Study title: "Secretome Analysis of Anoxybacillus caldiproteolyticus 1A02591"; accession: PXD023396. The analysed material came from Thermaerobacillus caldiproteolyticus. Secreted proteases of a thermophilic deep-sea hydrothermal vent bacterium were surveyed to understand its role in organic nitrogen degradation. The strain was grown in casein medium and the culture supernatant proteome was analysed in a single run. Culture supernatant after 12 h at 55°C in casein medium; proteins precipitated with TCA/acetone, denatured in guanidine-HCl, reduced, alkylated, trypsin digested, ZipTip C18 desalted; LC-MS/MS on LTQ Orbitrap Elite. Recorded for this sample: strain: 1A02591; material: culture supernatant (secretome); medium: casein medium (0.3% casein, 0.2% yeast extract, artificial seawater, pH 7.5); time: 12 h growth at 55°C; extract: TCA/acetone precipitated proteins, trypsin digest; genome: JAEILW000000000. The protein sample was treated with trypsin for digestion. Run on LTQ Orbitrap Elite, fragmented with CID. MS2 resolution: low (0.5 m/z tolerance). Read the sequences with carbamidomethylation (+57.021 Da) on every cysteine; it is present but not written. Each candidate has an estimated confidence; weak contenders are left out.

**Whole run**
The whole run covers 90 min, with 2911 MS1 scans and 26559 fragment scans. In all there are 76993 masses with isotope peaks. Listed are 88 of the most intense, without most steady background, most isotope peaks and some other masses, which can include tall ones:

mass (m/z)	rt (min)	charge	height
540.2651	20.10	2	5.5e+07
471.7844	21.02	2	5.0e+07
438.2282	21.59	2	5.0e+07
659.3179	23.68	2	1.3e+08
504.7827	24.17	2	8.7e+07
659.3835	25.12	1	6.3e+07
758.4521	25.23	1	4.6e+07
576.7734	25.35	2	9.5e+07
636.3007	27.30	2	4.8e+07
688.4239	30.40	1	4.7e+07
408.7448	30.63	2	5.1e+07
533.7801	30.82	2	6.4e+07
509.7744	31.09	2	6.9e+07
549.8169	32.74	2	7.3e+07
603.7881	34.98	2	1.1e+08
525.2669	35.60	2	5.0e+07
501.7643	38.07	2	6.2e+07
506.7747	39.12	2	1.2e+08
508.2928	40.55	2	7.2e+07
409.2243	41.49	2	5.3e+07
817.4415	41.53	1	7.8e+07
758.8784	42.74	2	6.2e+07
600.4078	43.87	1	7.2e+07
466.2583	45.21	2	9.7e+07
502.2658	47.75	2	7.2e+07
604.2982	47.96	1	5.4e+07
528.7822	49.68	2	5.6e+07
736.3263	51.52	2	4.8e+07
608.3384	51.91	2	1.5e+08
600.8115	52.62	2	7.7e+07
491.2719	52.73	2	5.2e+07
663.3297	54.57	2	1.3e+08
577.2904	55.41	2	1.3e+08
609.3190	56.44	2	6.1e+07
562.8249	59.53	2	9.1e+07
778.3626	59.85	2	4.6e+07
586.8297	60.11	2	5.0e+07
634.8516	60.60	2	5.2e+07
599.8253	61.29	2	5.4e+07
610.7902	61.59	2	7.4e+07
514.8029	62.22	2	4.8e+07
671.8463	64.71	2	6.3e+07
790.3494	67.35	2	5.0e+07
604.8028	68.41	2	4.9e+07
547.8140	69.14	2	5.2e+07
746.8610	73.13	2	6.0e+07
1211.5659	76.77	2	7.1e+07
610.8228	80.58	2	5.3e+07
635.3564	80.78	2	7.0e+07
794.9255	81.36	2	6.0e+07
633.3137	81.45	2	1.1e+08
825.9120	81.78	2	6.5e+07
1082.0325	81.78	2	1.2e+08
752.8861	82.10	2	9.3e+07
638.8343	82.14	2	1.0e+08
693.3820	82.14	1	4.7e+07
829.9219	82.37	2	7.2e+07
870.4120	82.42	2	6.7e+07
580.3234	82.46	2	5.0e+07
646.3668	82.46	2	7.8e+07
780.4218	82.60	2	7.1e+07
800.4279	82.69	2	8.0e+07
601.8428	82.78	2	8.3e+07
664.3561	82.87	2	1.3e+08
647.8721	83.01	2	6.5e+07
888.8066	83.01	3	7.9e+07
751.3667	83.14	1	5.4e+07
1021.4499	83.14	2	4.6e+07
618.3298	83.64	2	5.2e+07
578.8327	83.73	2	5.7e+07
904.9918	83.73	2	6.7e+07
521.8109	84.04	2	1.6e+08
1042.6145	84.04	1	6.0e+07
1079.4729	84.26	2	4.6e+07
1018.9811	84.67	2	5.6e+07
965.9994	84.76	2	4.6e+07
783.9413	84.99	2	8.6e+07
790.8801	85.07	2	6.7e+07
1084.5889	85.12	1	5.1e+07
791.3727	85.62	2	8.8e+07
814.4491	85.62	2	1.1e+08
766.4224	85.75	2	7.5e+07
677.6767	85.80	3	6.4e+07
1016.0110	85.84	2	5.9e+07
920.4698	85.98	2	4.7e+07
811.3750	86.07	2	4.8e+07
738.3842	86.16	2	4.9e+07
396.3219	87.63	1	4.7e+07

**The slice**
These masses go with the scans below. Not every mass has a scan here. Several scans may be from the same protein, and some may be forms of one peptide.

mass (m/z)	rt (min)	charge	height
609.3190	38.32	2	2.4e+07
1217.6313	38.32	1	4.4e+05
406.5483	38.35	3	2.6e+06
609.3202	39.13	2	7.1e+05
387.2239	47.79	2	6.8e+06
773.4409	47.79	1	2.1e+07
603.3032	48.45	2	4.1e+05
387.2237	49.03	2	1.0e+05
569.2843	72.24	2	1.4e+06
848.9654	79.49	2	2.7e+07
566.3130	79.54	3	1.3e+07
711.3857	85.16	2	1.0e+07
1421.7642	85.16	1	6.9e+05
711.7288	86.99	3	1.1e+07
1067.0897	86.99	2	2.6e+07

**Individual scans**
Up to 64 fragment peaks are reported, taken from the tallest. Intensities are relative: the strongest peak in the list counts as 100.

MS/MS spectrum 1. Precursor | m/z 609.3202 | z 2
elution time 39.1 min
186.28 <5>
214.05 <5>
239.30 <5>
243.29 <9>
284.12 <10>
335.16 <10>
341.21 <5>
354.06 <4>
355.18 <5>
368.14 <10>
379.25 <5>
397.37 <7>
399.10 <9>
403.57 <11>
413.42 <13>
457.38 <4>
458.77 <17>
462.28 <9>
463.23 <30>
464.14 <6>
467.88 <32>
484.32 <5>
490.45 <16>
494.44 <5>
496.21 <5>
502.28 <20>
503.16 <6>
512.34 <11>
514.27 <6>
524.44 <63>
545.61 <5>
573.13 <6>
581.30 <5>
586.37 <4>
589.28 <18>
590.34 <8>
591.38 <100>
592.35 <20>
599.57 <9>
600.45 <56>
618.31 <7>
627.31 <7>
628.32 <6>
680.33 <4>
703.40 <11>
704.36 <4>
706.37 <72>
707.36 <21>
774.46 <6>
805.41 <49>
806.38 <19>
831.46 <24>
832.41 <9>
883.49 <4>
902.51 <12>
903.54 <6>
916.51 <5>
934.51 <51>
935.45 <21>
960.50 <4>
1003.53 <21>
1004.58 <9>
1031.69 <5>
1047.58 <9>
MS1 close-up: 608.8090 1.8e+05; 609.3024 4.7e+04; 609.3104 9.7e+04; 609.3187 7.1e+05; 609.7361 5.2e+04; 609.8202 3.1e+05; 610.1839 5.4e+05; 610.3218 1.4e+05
Proposed sequence: GLIEVDKQCR (0.99)
Source protein: Dihydrolipoyl dehydrogenase (HNR31_000918, A0A7W0BXL3, Thermaerobacillus caldiproteolyticus)
Fragment annotation:
| m/z | ion |
|---|---|
| 284.12 | b3 |
| 335.16 | y2 |
| 403.57 | y6(2+) |
| 413.42 | b4 |
| 458.77 | y7-H2O(2+) |
| 463.23 | y3 |
| 464.14 | y3 M+1 |
| 467.88 | y7(2+) |
| 484.32 | a5 |
| 494.44 | b5-H2O |
| 512.34 | b5 |
| 524.44 | y8(2+) |
| 591.38 | y4 |
| 592.35 | y4 M+1 |
| 600.45 | prec-H2O(2+) |
| 627.31 | b6 |
| 706.37 | y5 |
| 707.36 | y5 M+1 |
| 805.41 | y6 |
| 806.38 | y6 M+1 |
| 883.49 | b8 |
| 916.51 | y7-H2O |
| 934.51 | y7 |
| 935.45 | y7 M+1 |
| 1047.58 | y8 |

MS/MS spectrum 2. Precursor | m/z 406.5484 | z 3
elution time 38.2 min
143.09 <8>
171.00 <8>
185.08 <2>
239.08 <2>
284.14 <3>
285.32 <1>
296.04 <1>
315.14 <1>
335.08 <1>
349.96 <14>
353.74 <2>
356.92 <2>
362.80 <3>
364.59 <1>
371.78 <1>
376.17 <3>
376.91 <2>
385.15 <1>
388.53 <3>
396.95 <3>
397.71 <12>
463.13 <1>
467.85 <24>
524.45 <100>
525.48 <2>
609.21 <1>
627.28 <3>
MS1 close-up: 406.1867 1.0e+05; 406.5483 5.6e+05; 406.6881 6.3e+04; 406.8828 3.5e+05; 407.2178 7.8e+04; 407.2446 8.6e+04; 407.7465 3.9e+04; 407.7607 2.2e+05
Same neutral mass as scan 1, at another charge. The peaks in common include that scan's b3, b6, y7(2+) and y8(2+).
Proposed sequence: GLIEVDKQCR (0.99)
Source protein: Dihydrolipoyl dehydrogenase (HNR31_000918, A0A7W0BXL3, Thermaerobacillus caldiproteolyticus)
Fragment annotation:
| m/z | ion |
|---|---|
| 143.09 | a2 |
| 171.00 | b2 |
| 284.14 | b3 |
| 349.96 | y8(3+) |
| 467.85 | y7(2+) |
| 524.45 | y8(2+) |
| 627.28 | b6 |

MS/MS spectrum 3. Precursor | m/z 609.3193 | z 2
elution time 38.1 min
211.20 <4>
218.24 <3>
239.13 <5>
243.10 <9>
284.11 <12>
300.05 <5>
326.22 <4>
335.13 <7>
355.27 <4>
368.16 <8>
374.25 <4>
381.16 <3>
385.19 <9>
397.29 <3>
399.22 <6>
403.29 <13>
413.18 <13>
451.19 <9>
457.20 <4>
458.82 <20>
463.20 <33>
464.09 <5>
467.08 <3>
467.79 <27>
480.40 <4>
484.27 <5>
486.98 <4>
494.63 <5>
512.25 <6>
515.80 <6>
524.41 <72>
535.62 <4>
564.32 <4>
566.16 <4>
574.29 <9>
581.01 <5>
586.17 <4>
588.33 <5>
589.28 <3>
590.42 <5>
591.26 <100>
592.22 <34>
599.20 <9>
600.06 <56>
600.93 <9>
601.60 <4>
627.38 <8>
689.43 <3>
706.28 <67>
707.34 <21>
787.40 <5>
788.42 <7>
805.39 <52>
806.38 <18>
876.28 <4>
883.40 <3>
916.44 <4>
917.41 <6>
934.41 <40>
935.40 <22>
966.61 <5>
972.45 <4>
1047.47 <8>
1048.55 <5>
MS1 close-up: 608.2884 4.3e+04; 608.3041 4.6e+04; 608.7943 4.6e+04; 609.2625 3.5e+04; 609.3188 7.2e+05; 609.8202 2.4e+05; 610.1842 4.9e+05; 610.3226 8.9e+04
Same neutral mass as scan 2, at another charge and at about the same time. Recurring here: that scan's b3, b6, y7(2+) and y8(2+).
Proposed sequence: GLIEVDKQCR (0.99)
Source protein: Dihydrolipoyl dehydrogenase (HNR31_000918, A0A7W0BXL3, Thermaerobacillus caldiproteolyticus)
Fragment annotation:
| m/z | ion |
|---|---|
| 284.11 | b3 |
| 335.13 | y2 |
| 385.19 | a4 |
| 403.29 | y6(2+) |
| 413.18 | b4 |
| 458.82 | y7-H2O(2+) |
| 463.20 | y3 |
| 464.09 | y3 M+1 |
| 467.79 | y7(2+) |
| 484.27 | a5 |
| 512.25 | b5 |
| 524.41 | y8(2+) |
| 574.29 | y4-NH3 |
| 591.26 | y4 |
| 592.22 | y4 M+1 |
| 600.06 | prec-H2O(2+) |
| 627.38 | b6 |
| 706.28 | y5 |
| 707.34 | y5 M+1 |
| 787.40 | y6-H2O |
| 788.42 | y6-NH3 |
| 805.39 | y6 |
| 806.38 | y6 M+1 |
| 883.40 | b8 |
| 916.44 | y7-H2O |
| 917.41 | y7-NH3 |
| 934.41 | y7 |
| 935.40 | y7 M+1 |
| 1047.47 | y8 |
| 1048.55 | y8 M+1 |

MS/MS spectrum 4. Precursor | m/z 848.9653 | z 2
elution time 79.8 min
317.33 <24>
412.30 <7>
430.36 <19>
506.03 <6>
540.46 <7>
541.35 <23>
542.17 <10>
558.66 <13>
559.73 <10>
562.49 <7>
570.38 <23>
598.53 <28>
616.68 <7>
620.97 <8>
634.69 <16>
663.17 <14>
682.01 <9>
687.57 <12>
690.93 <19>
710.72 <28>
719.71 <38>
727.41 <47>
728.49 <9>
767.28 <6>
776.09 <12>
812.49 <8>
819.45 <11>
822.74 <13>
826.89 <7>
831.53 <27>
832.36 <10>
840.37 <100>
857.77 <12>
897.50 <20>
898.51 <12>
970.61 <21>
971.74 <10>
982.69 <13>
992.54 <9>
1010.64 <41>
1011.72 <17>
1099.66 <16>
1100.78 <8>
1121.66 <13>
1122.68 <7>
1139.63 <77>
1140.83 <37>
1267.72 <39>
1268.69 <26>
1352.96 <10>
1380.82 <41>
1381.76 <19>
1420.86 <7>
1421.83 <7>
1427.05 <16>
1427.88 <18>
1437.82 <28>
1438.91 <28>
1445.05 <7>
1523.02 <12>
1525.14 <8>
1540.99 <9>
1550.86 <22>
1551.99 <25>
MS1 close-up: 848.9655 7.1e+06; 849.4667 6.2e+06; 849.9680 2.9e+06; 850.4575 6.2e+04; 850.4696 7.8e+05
Proposed sequence: RPNTEELGLEQLGIK (0.99)
Source protein: Dihydrolipoyl dehydrogenase (HNR31_000918, A0A7W0BXL3, Thermaerobacillus caldiproteolyticus)
Fragment annotation:
| m/z | ion |
|---|---|
| 317.33 | y3 |
| 430.36 | y4 |
| 506.03 | b9(2+) |
| 540.46 | y5-H2O |
| 541.35 | y5-NH3 or y10-H2O(2+) |
| 570.38 | a5 |
| 687.57 | y6 |
| 690.93 | b12(2+) |
| 719.71 | b13(2+) |
| 727.41 | b6 |
| 728.49 | b6 M+1 |
| 776.09 | b14(2+) |
| 812.49 | a7 |
| 840.37 | prec-H2O(2+) |
| 897.50 | b8 |
| 898.51 | b8 M+1 |
| 970.61 | y9 |
| 971.74 | y9 M+1 |
| 992.54 | b9-H2O |
| 1010.64 | b9 |
| 1011.72 | b9 M+1 |
| 1099.66 | y10 |
| 1100.78 | y10 M+1 |
| 1121.66 | b10-H2O |
| 1139.63 | b10 |
| 1140.83 | b10 M+1 |
| 1267.72 | b11 |
| 1268.69 | b11 M+1 |
| 1380.82 | b12 |
| 1381.76 | b12 M+1 |
| 1420.86 | b13-NH3 |
| 1421.83 | b13-NH3 M+1 |
| 1437.82 | b13 |
| 1438.91 | b13 M+1 |
| 1540.99 | y14 |
| 1550.86 | b14 |
| 1551.99 | b14 M+1 |

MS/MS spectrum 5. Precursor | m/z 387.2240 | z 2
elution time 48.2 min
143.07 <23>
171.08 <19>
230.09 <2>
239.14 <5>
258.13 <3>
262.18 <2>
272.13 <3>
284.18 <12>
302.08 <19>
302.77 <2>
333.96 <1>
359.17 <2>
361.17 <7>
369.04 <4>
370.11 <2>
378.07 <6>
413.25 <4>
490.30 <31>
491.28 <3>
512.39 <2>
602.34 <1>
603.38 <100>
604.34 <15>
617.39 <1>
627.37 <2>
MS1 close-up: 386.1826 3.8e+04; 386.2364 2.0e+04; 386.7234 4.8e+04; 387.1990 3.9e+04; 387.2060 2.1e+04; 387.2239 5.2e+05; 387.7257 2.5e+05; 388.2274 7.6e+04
Against scan 2, the neutral mass is about 444.19 Da lighter. Recurring here: that scan's b2, b3 and b6. Moved by the same mass, divided by the ion's charge: that scan's y8(2+) to 302.08 (y5(2+) here).
Proposed sequence: GLIEVDK (0.99)
Source protein: Dihydrolipoyl dehydrogenase (HNR31_000918, A0A7W0BXL3, Thermaerobacillus caldiproteolyticus)
Fragment annotation:
| m/z | ion |
|---|---|
| 143.07 | a2 |
| 171.08 | b2 |
| 262.18 | y2 |
| 284.18 | b3 |
| 302.08 | y5(2+) |
| 361.17 | y3 |
| 413.25 | b4 |
| 490.30 | y4 |
| 491.28 | y4 M+1 |
| 512.39 | b5 |
| 603.38 | y5 |
| 604.34 | y5 M+1 |
| 627.37 | b6 |

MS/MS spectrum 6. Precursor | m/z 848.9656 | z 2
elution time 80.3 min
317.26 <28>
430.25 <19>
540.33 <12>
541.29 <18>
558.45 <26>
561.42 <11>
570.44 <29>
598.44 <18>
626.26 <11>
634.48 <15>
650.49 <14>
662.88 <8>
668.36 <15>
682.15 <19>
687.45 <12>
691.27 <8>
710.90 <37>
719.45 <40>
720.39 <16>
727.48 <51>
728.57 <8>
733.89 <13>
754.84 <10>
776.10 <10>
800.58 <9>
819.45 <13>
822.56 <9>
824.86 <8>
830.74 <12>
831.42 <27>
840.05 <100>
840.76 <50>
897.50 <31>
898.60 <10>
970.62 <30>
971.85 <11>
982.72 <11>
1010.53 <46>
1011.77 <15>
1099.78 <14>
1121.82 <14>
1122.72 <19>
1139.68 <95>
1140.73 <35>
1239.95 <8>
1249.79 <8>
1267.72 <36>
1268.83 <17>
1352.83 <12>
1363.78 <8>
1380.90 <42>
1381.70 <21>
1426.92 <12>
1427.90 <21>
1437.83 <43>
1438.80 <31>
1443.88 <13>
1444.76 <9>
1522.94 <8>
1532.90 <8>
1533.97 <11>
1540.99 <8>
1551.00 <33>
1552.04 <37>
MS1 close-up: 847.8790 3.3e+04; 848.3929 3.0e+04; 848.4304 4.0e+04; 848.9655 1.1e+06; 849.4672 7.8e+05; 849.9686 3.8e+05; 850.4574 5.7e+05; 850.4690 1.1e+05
The same precursor as scan 4. The peaks in common include that scan's b14, b14(2+), y3, y4, y6, y9, y10 and y14.
Proposed sequence: RPNTEELGLEQLGIK (0.99)
Source protein: Dihydrolipoyl dehydrogenase (HNR31_000918, A0A7W0BXL3, Thermaerobacillus caldiproteolyticus)
Fragment annotation:
| m/z | ion |
|---|---|
| 317.26 | y3 |
| 430.25 | y4 |
| 540.33 | y5-H2O |
| 558.45 | y5 |
| 570.44 | a5 or b10(2+) |
| 598.44 | b5 |
| 634.48 | b11(2+) |
| 687.45 | y6 |
| 691.27 | b12(2+) |
| 719.45 | b13(2+) |
| 727.48 | b6 |
| 728.57 | b6 M+1 |
| 776.10 | b14(2+) |
| 800.58 | y7 |
| 822.56 | b7-H2O |
| 840.05 | prec-H2O(2+) |
| 897.50 | b8 |
| 898.60 | b8 M+1 |
| 970.62 | y9 |
| 1010.53 | b9 |
| 1099.78 | y10 |
| 1122.72 | b10-NH3 |
| 1139.68 | b10 |
| 1140.73 | b10 M+1 |
| 1239.95 | a11 |
| 1249.79 | b11-H2O |
| 1267.72 | b11 |
| 1268.83 | b11 M+1 |
| 1352.83 | a12 |
| 1363.78 | b12-NH3 |
| 1380.90 | b12 |
| 1381.70 | b12 M+1 |
| 1426.92 | y13-NH3 |
| 1437.83 | b13 |
| 1438.80 | b13 M+1 |
| 1443.88 | y13 |
| 1444.76 | y13 M+1 |
| 1532.90 | b14-H2O |
| 1533.97 | b14-NH3 |
| 1540.99 | y14 |
| 1551.00 | b14 |
| 1552.04 | b14 M+1 |

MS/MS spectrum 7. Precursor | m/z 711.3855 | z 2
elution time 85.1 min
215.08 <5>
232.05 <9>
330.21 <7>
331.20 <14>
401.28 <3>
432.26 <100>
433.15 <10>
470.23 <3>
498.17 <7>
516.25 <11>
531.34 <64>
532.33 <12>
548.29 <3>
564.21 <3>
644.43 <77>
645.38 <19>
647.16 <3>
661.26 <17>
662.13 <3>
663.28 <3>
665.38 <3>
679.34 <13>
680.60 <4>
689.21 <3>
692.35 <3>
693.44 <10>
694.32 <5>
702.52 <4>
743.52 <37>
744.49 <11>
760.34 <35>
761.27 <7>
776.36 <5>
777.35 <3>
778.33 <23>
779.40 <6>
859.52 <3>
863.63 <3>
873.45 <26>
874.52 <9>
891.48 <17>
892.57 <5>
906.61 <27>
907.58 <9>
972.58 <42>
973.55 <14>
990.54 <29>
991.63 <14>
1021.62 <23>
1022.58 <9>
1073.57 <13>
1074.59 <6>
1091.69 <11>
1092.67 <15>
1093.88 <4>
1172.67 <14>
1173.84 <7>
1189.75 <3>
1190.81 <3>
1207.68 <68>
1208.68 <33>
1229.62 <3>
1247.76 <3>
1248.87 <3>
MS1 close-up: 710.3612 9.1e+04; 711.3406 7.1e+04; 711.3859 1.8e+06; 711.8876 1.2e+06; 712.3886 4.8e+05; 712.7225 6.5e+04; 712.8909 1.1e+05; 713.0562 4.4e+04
Proposed sequence: TIDADYVLVTVGR (0.99)
Source protein: Dihydrolipoyl dehydrogenase (HNR31_000918, A0A7W0BXL3, Thermaerobacillus caldiproteolyticus)
Fragment annotation:
| m/z | ion |
|---|---|
| 232.05 | y2 |
| 330.21 | b3 |
| 331.20 | y3 |
| 401.28 | b4 |
| 432.26 | y4 |
| 433.15 | y4 M+1 |
| 498.17 | b5-H2O |
| 516.25 | b5 |
| 531.34 | y5 |
| 532.33 | y5 M+1 |
| 644.43 | y6 |
| 645.38 | y6 M+1 |
| 661.26 | b6-H2O or y12(2+) |
| 679.34 | b6 |
| 702.52 | prec-H2O(2+) |
| 743.52 | y7 |
| 744.49 | y7 M+1 |
| 760.34 | b7-H2O |
| 761.27 | b7-H2O M+1 |
| 778.33 | b7 |
| 779.40 | b7 M+1 |
| 873.45 | b8-H2O |
| 874.52 | b8-H2O M+1 |
| 891.48 | b8 |
| 892.57 | b8 M+1 |
| 906.61 | y8 |
| 907.58 | y8 M+1 |
| 972.58 | b9-H2O |
| 973.55 | b9-H2O M+1 |
| 990.54 | b9 |
| 991.63 | b9 M+1 |
| 1021.62 | y9 |
| 1022.58 | y9 M+1 |
| 1073.57 | b10-H2O |
| 1091.69 | b10 |
| 1092.67 | y10 |
| 1172.67 | b11-H2O |
| 1173.84 | b11-H2O M+1 |
| 1189.75 | y11-H2O |
| 1207.68 | y11 |
| 1208.68 | y11 M+1 |
| 1229.62 | b12-H2O |
| 1247.76 | b12 |
| 1248.87 | b12 M+1 |

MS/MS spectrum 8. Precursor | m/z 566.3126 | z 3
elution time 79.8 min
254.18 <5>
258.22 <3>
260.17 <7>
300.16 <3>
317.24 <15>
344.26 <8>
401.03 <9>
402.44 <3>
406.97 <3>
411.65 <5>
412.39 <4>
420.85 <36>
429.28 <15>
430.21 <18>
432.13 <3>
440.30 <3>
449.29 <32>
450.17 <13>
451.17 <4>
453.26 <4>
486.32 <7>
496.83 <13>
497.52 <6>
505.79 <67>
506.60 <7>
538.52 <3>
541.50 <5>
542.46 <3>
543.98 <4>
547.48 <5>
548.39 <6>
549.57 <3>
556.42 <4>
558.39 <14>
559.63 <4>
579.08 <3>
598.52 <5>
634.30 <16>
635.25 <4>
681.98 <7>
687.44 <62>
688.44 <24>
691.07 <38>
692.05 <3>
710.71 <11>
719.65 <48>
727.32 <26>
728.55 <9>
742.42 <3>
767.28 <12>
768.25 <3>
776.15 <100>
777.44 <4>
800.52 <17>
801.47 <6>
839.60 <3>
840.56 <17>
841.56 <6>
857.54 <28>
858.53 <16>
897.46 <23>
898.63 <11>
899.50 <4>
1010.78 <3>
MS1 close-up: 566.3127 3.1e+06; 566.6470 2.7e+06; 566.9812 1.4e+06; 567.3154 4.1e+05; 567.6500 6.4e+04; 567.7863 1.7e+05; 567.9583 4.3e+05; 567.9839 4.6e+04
Same neutral mass as scan 4, in a different charge state and at about the same time. The peaks in common include scan 4's b8, b9(2+), b12(2+), b13(2+), b14(2+), y3, y4 and y6.
Proposed sequence: RPNTEELGLEQLGIK (0.99)
Source protein: Dihydrolipoyl dehydrogenase (HNR31_000918, A0A7W0BXL3, Thermaerobacillus caldiproteolyticus)
Fragment annotation:
| m/z | ion |
|---|---|
| 254.18 | b2 |
| 260.17 | y2 |
| 317.24 | y3 |
| 344.26 | y6(2+) |
| 401.03 | y7(2+) |
| 420.85 | b7(2+) |
| 429.28 | y8(2+) |
| 430.21 | y4 |
| 449.29 | b8(2+) |
| 496.83 | b9-H2O(2+) |
| 505.79 | b9(2+) |
| 558.39 | y5 |
| 634.30 | b11(2+) |
| 687.44 | y6 |
| 688.44 | y6 M+1 |
| 691.07 | b12(2+) |
| 719.65 | b13(2+) |
| 727.32 | b6 |
| 776.15 | b14(2+) |
| 800.52 | y7 |
| 801.47 | y7 M+1 |
| 840.56 | b7 or y8-NH3 |
| 857.54 | y8 |
| 858.53 | y8 M+1 |
| 897.46 | b8 |
| 898.63 | b8 M+1 |

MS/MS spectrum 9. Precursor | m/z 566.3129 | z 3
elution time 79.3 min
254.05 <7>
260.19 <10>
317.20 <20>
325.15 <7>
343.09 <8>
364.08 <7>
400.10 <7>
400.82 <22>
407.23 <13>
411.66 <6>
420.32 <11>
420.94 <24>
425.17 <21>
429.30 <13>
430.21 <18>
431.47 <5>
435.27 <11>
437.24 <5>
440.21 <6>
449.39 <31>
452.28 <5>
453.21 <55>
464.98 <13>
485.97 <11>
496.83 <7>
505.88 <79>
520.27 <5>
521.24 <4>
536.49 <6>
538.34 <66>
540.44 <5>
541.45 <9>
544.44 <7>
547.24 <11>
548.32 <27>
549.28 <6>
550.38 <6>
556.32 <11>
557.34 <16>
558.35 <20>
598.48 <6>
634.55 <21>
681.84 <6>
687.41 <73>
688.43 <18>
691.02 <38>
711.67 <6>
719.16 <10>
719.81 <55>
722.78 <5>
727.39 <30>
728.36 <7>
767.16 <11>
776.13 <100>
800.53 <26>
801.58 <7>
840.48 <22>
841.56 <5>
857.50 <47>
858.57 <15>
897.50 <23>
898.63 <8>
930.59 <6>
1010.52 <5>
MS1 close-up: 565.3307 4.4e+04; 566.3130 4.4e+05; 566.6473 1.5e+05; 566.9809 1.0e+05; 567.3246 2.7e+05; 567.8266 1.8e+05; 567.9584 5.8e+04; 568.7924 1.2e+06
The same neutral mass as scan 6, at another charge. The peaks in common include scan 6's b12(2+), b13(2+), b14(2+), y3, y4, y5, y6 and y7.
Proposed sequence: RPNTEELGLEQLGIK (0.99)
Source protein: Dihydrolipoyl dehydrogenase (HNR31_000918, A0A7W0BXL3, Thermaerobacillus caldiproteolyticus)
Fragment annotation:
| m/z | ion |
|---|---|
| 254.05 | b2 |
| 260.19 | y2 |
| 317.20 | y3 |
| 400.82 | y7(2+) |
| 429.30 | y8(2+) |
| 430.21 | y4 |
| 440.21 | b8-H2O(2+) |
| 449.39 | b8(2+) |
| 452.28 | b4-NH3 |
| 485.97 | y9(2+) |
| 496.83 | b9-H2O(2+) |
| 505.88 | b9(2+) |
| 540.44 | y5-H2O |
| 558.35 | y5 |
| 634.55 | b11(2+) |
| 681.84 | b12-H2O(2+) |
| 687.41 | y6 |
| 688.43 | y6 M+1 |
| 691.02 | b12(2+) |
| 719.81 | b13(2+) |
| 727.39 | b6 |
| 728.36 | b6 M+1 |
| 776.13 | b14(2+) |
| 800.53 | y7 |
| 801.58 | y7 M+1 |
| 840.48 | b7 or y8-NH3 |
| 857.50 | y8 |
| 858.57 | y8 M+1 |
| 897.50 | b8 |
| 898.63 | b8 M+1 |
| 1010.52 | b9 |

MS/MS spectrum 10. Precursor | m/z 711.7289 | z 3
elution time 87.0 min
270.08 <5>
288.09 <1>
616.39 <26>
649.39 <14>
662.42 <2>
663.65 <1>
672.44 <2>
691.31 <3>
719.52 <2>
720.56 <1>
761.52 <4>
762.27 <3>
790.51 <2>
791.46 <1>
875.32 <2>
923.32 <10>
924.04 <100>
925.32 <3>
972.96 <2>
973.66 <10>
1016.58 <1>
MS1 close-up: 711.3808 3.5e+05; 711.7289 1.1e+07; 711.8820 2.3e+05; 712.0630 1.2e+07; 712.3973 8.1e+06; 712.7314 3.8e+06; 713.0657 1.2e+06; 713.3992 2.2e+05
Proposed sequence: TSVPNIYAIGDIVAGPPLAHK (0.90)
Source protein: Dihydrolipoyl dehydrogenase (HNR31_000918, A0A7W0BXL3, Thermaerobacillus caldiproteolyticus)
Fragment annotation:
| m/z | ion |
|---|---|
| 270.08 | b3-H2O |
| 616.39 | y18(3+) |
| 649.39 | y19(3+) |
| 662.42 | y6 |
| 761.52 | y15(2+) |
| 790.51 | y8 |
| 791.46 | y8 M+1 |
| 923.32 | y18(2+) |
| 972.96 | y19(2+) |
| 1016.58 | b10 |

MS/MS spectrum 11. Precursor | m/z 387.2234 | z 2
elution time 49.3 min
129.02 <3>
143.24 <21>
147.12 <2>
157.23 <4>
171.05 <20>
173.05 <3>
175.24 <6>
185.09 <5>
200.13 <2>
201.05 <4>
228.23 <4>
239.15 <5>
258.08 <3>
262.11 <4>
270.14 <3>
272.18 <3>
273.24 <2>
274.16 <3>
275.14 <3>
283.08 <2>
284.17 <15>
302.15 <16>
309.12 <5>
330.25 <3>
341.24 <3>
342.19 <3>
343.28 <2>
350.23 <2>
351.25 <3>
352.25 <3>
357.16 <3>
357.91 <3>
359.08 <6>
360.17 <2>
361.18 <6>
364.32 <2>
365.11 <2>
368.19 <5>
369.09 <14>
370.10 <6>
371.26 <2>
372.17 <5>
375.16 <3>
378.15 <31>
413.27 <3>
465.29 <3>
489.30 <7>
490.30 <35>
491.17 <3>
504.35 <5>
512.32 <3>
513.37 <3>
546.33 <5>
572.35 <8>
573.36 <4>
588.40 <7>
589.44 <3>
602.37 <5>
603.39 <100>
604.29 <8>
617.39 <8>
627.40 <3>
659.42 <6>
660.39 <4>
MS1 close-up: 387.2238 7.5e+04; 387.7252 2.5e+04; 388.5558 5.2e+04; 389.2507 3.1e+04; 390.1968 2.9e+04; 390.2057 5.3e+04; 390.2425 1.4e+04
Same precursor as scan 5. Recurring here: that scan's b4, b5, b6, y2, y3, y4, y5 and y5(2+).
Proposed sequence: GLIEVDK (0.98)
Source protein: Dihydrolipoyl dehydrogenase (HNR31_000918, A0A7W0BXL3, Thermaerobacillus caldiproteolyticus)
Fragment annotation:
| m/z | ion |
|---|---|
| 143.24 | a2 |
| 147.12 | y1 |
| 171.05 | b2 |
| 262.11 | y2 |
| 284.17 | b3 |
| 302.15 | y5(2+) |
| 361.18 | y3 |
| 378.15 | prec-H2O(2+) |
| 413.27 | b4 |
| 490.30 | y4 |
| 491.17 | y4 M+1 |
| 512.32 | b5 |
| 603.39 | y5 |
| 604.29 | y5 M+1 |
| 627.40 | b6 |

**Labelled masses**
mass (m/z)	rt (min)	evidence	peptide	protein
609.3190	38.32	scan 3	GLIEVDKQCR	Dihydrolipoyl dehydrogenase (A0A7W0BXL3)
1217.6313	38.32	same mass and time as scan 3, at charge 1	GLIEVDKQCR	Dihydrolipoyl dehydrogenase (A0A7W0BXL3)
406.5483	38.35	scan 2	GLIEVDKQCR	Dihydrolipoyl dehydrogenase (A0A7W0BXL3)
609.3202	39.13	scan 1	GLIEVDKQCR	Dihydrolipoyl dehydrogenase (A0A7W0BXL3)
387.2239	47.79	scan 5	GLIEVDK	Dihydrolipoyl dehydrogenase (A0A7W0BXL3)
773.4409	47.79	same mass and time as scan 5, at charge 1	GLIEVDK	Dihydrolipoyl dehydrogenase (A0A7W0BXL3)
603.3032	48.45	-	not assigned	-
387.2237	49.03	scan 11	GLIEVDK	Dihydrolipoyl dehydrogenase (A0A7W0BXL3)
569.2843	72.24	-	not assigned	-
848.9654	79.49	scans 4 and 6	RPNTEELGLEQLGIK	Dihydrolipoyl dehydrogenase (A0A7W0BXL3)
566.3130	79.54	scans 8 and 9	RPNTEELGLEQLGIK	Dihydrolipoyl dehydrogenase (A0A7W0BXL3)
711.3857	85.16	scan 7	TIDADYVLVTVGR	Dihydrolipoyl dehydrogenase (A0A7W0BXL3)
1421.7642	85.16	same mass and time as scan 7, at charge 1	TIDADYVLVTVGR	Dihydrolipoyl dehydrogenase (A0A7W0BXL3)
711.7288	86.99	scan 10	TSVPNIYAIGDIVAGPPLAHK	Dihydrolipoyl dehydrogenase (A0A7W0BXL3)
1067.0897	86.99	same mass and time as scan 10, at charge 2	TSVPNIYAIGDIVAGPPLAHK	Dihydrolipoyl dehydrogenase (A0A7W0BXL3)

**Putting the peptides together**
- Scans 1, 2, 3, 4, 5, 6, 7, 8, 9, 10 and 11: 5 peptides of Dihydrolipoyl dehydrogenase (HNR31_000918, A0A7W0BXL3, Thermaerobacillus caldiproteolyticus). These scans cover residues 262-289 and 294-324 of its 469 residues.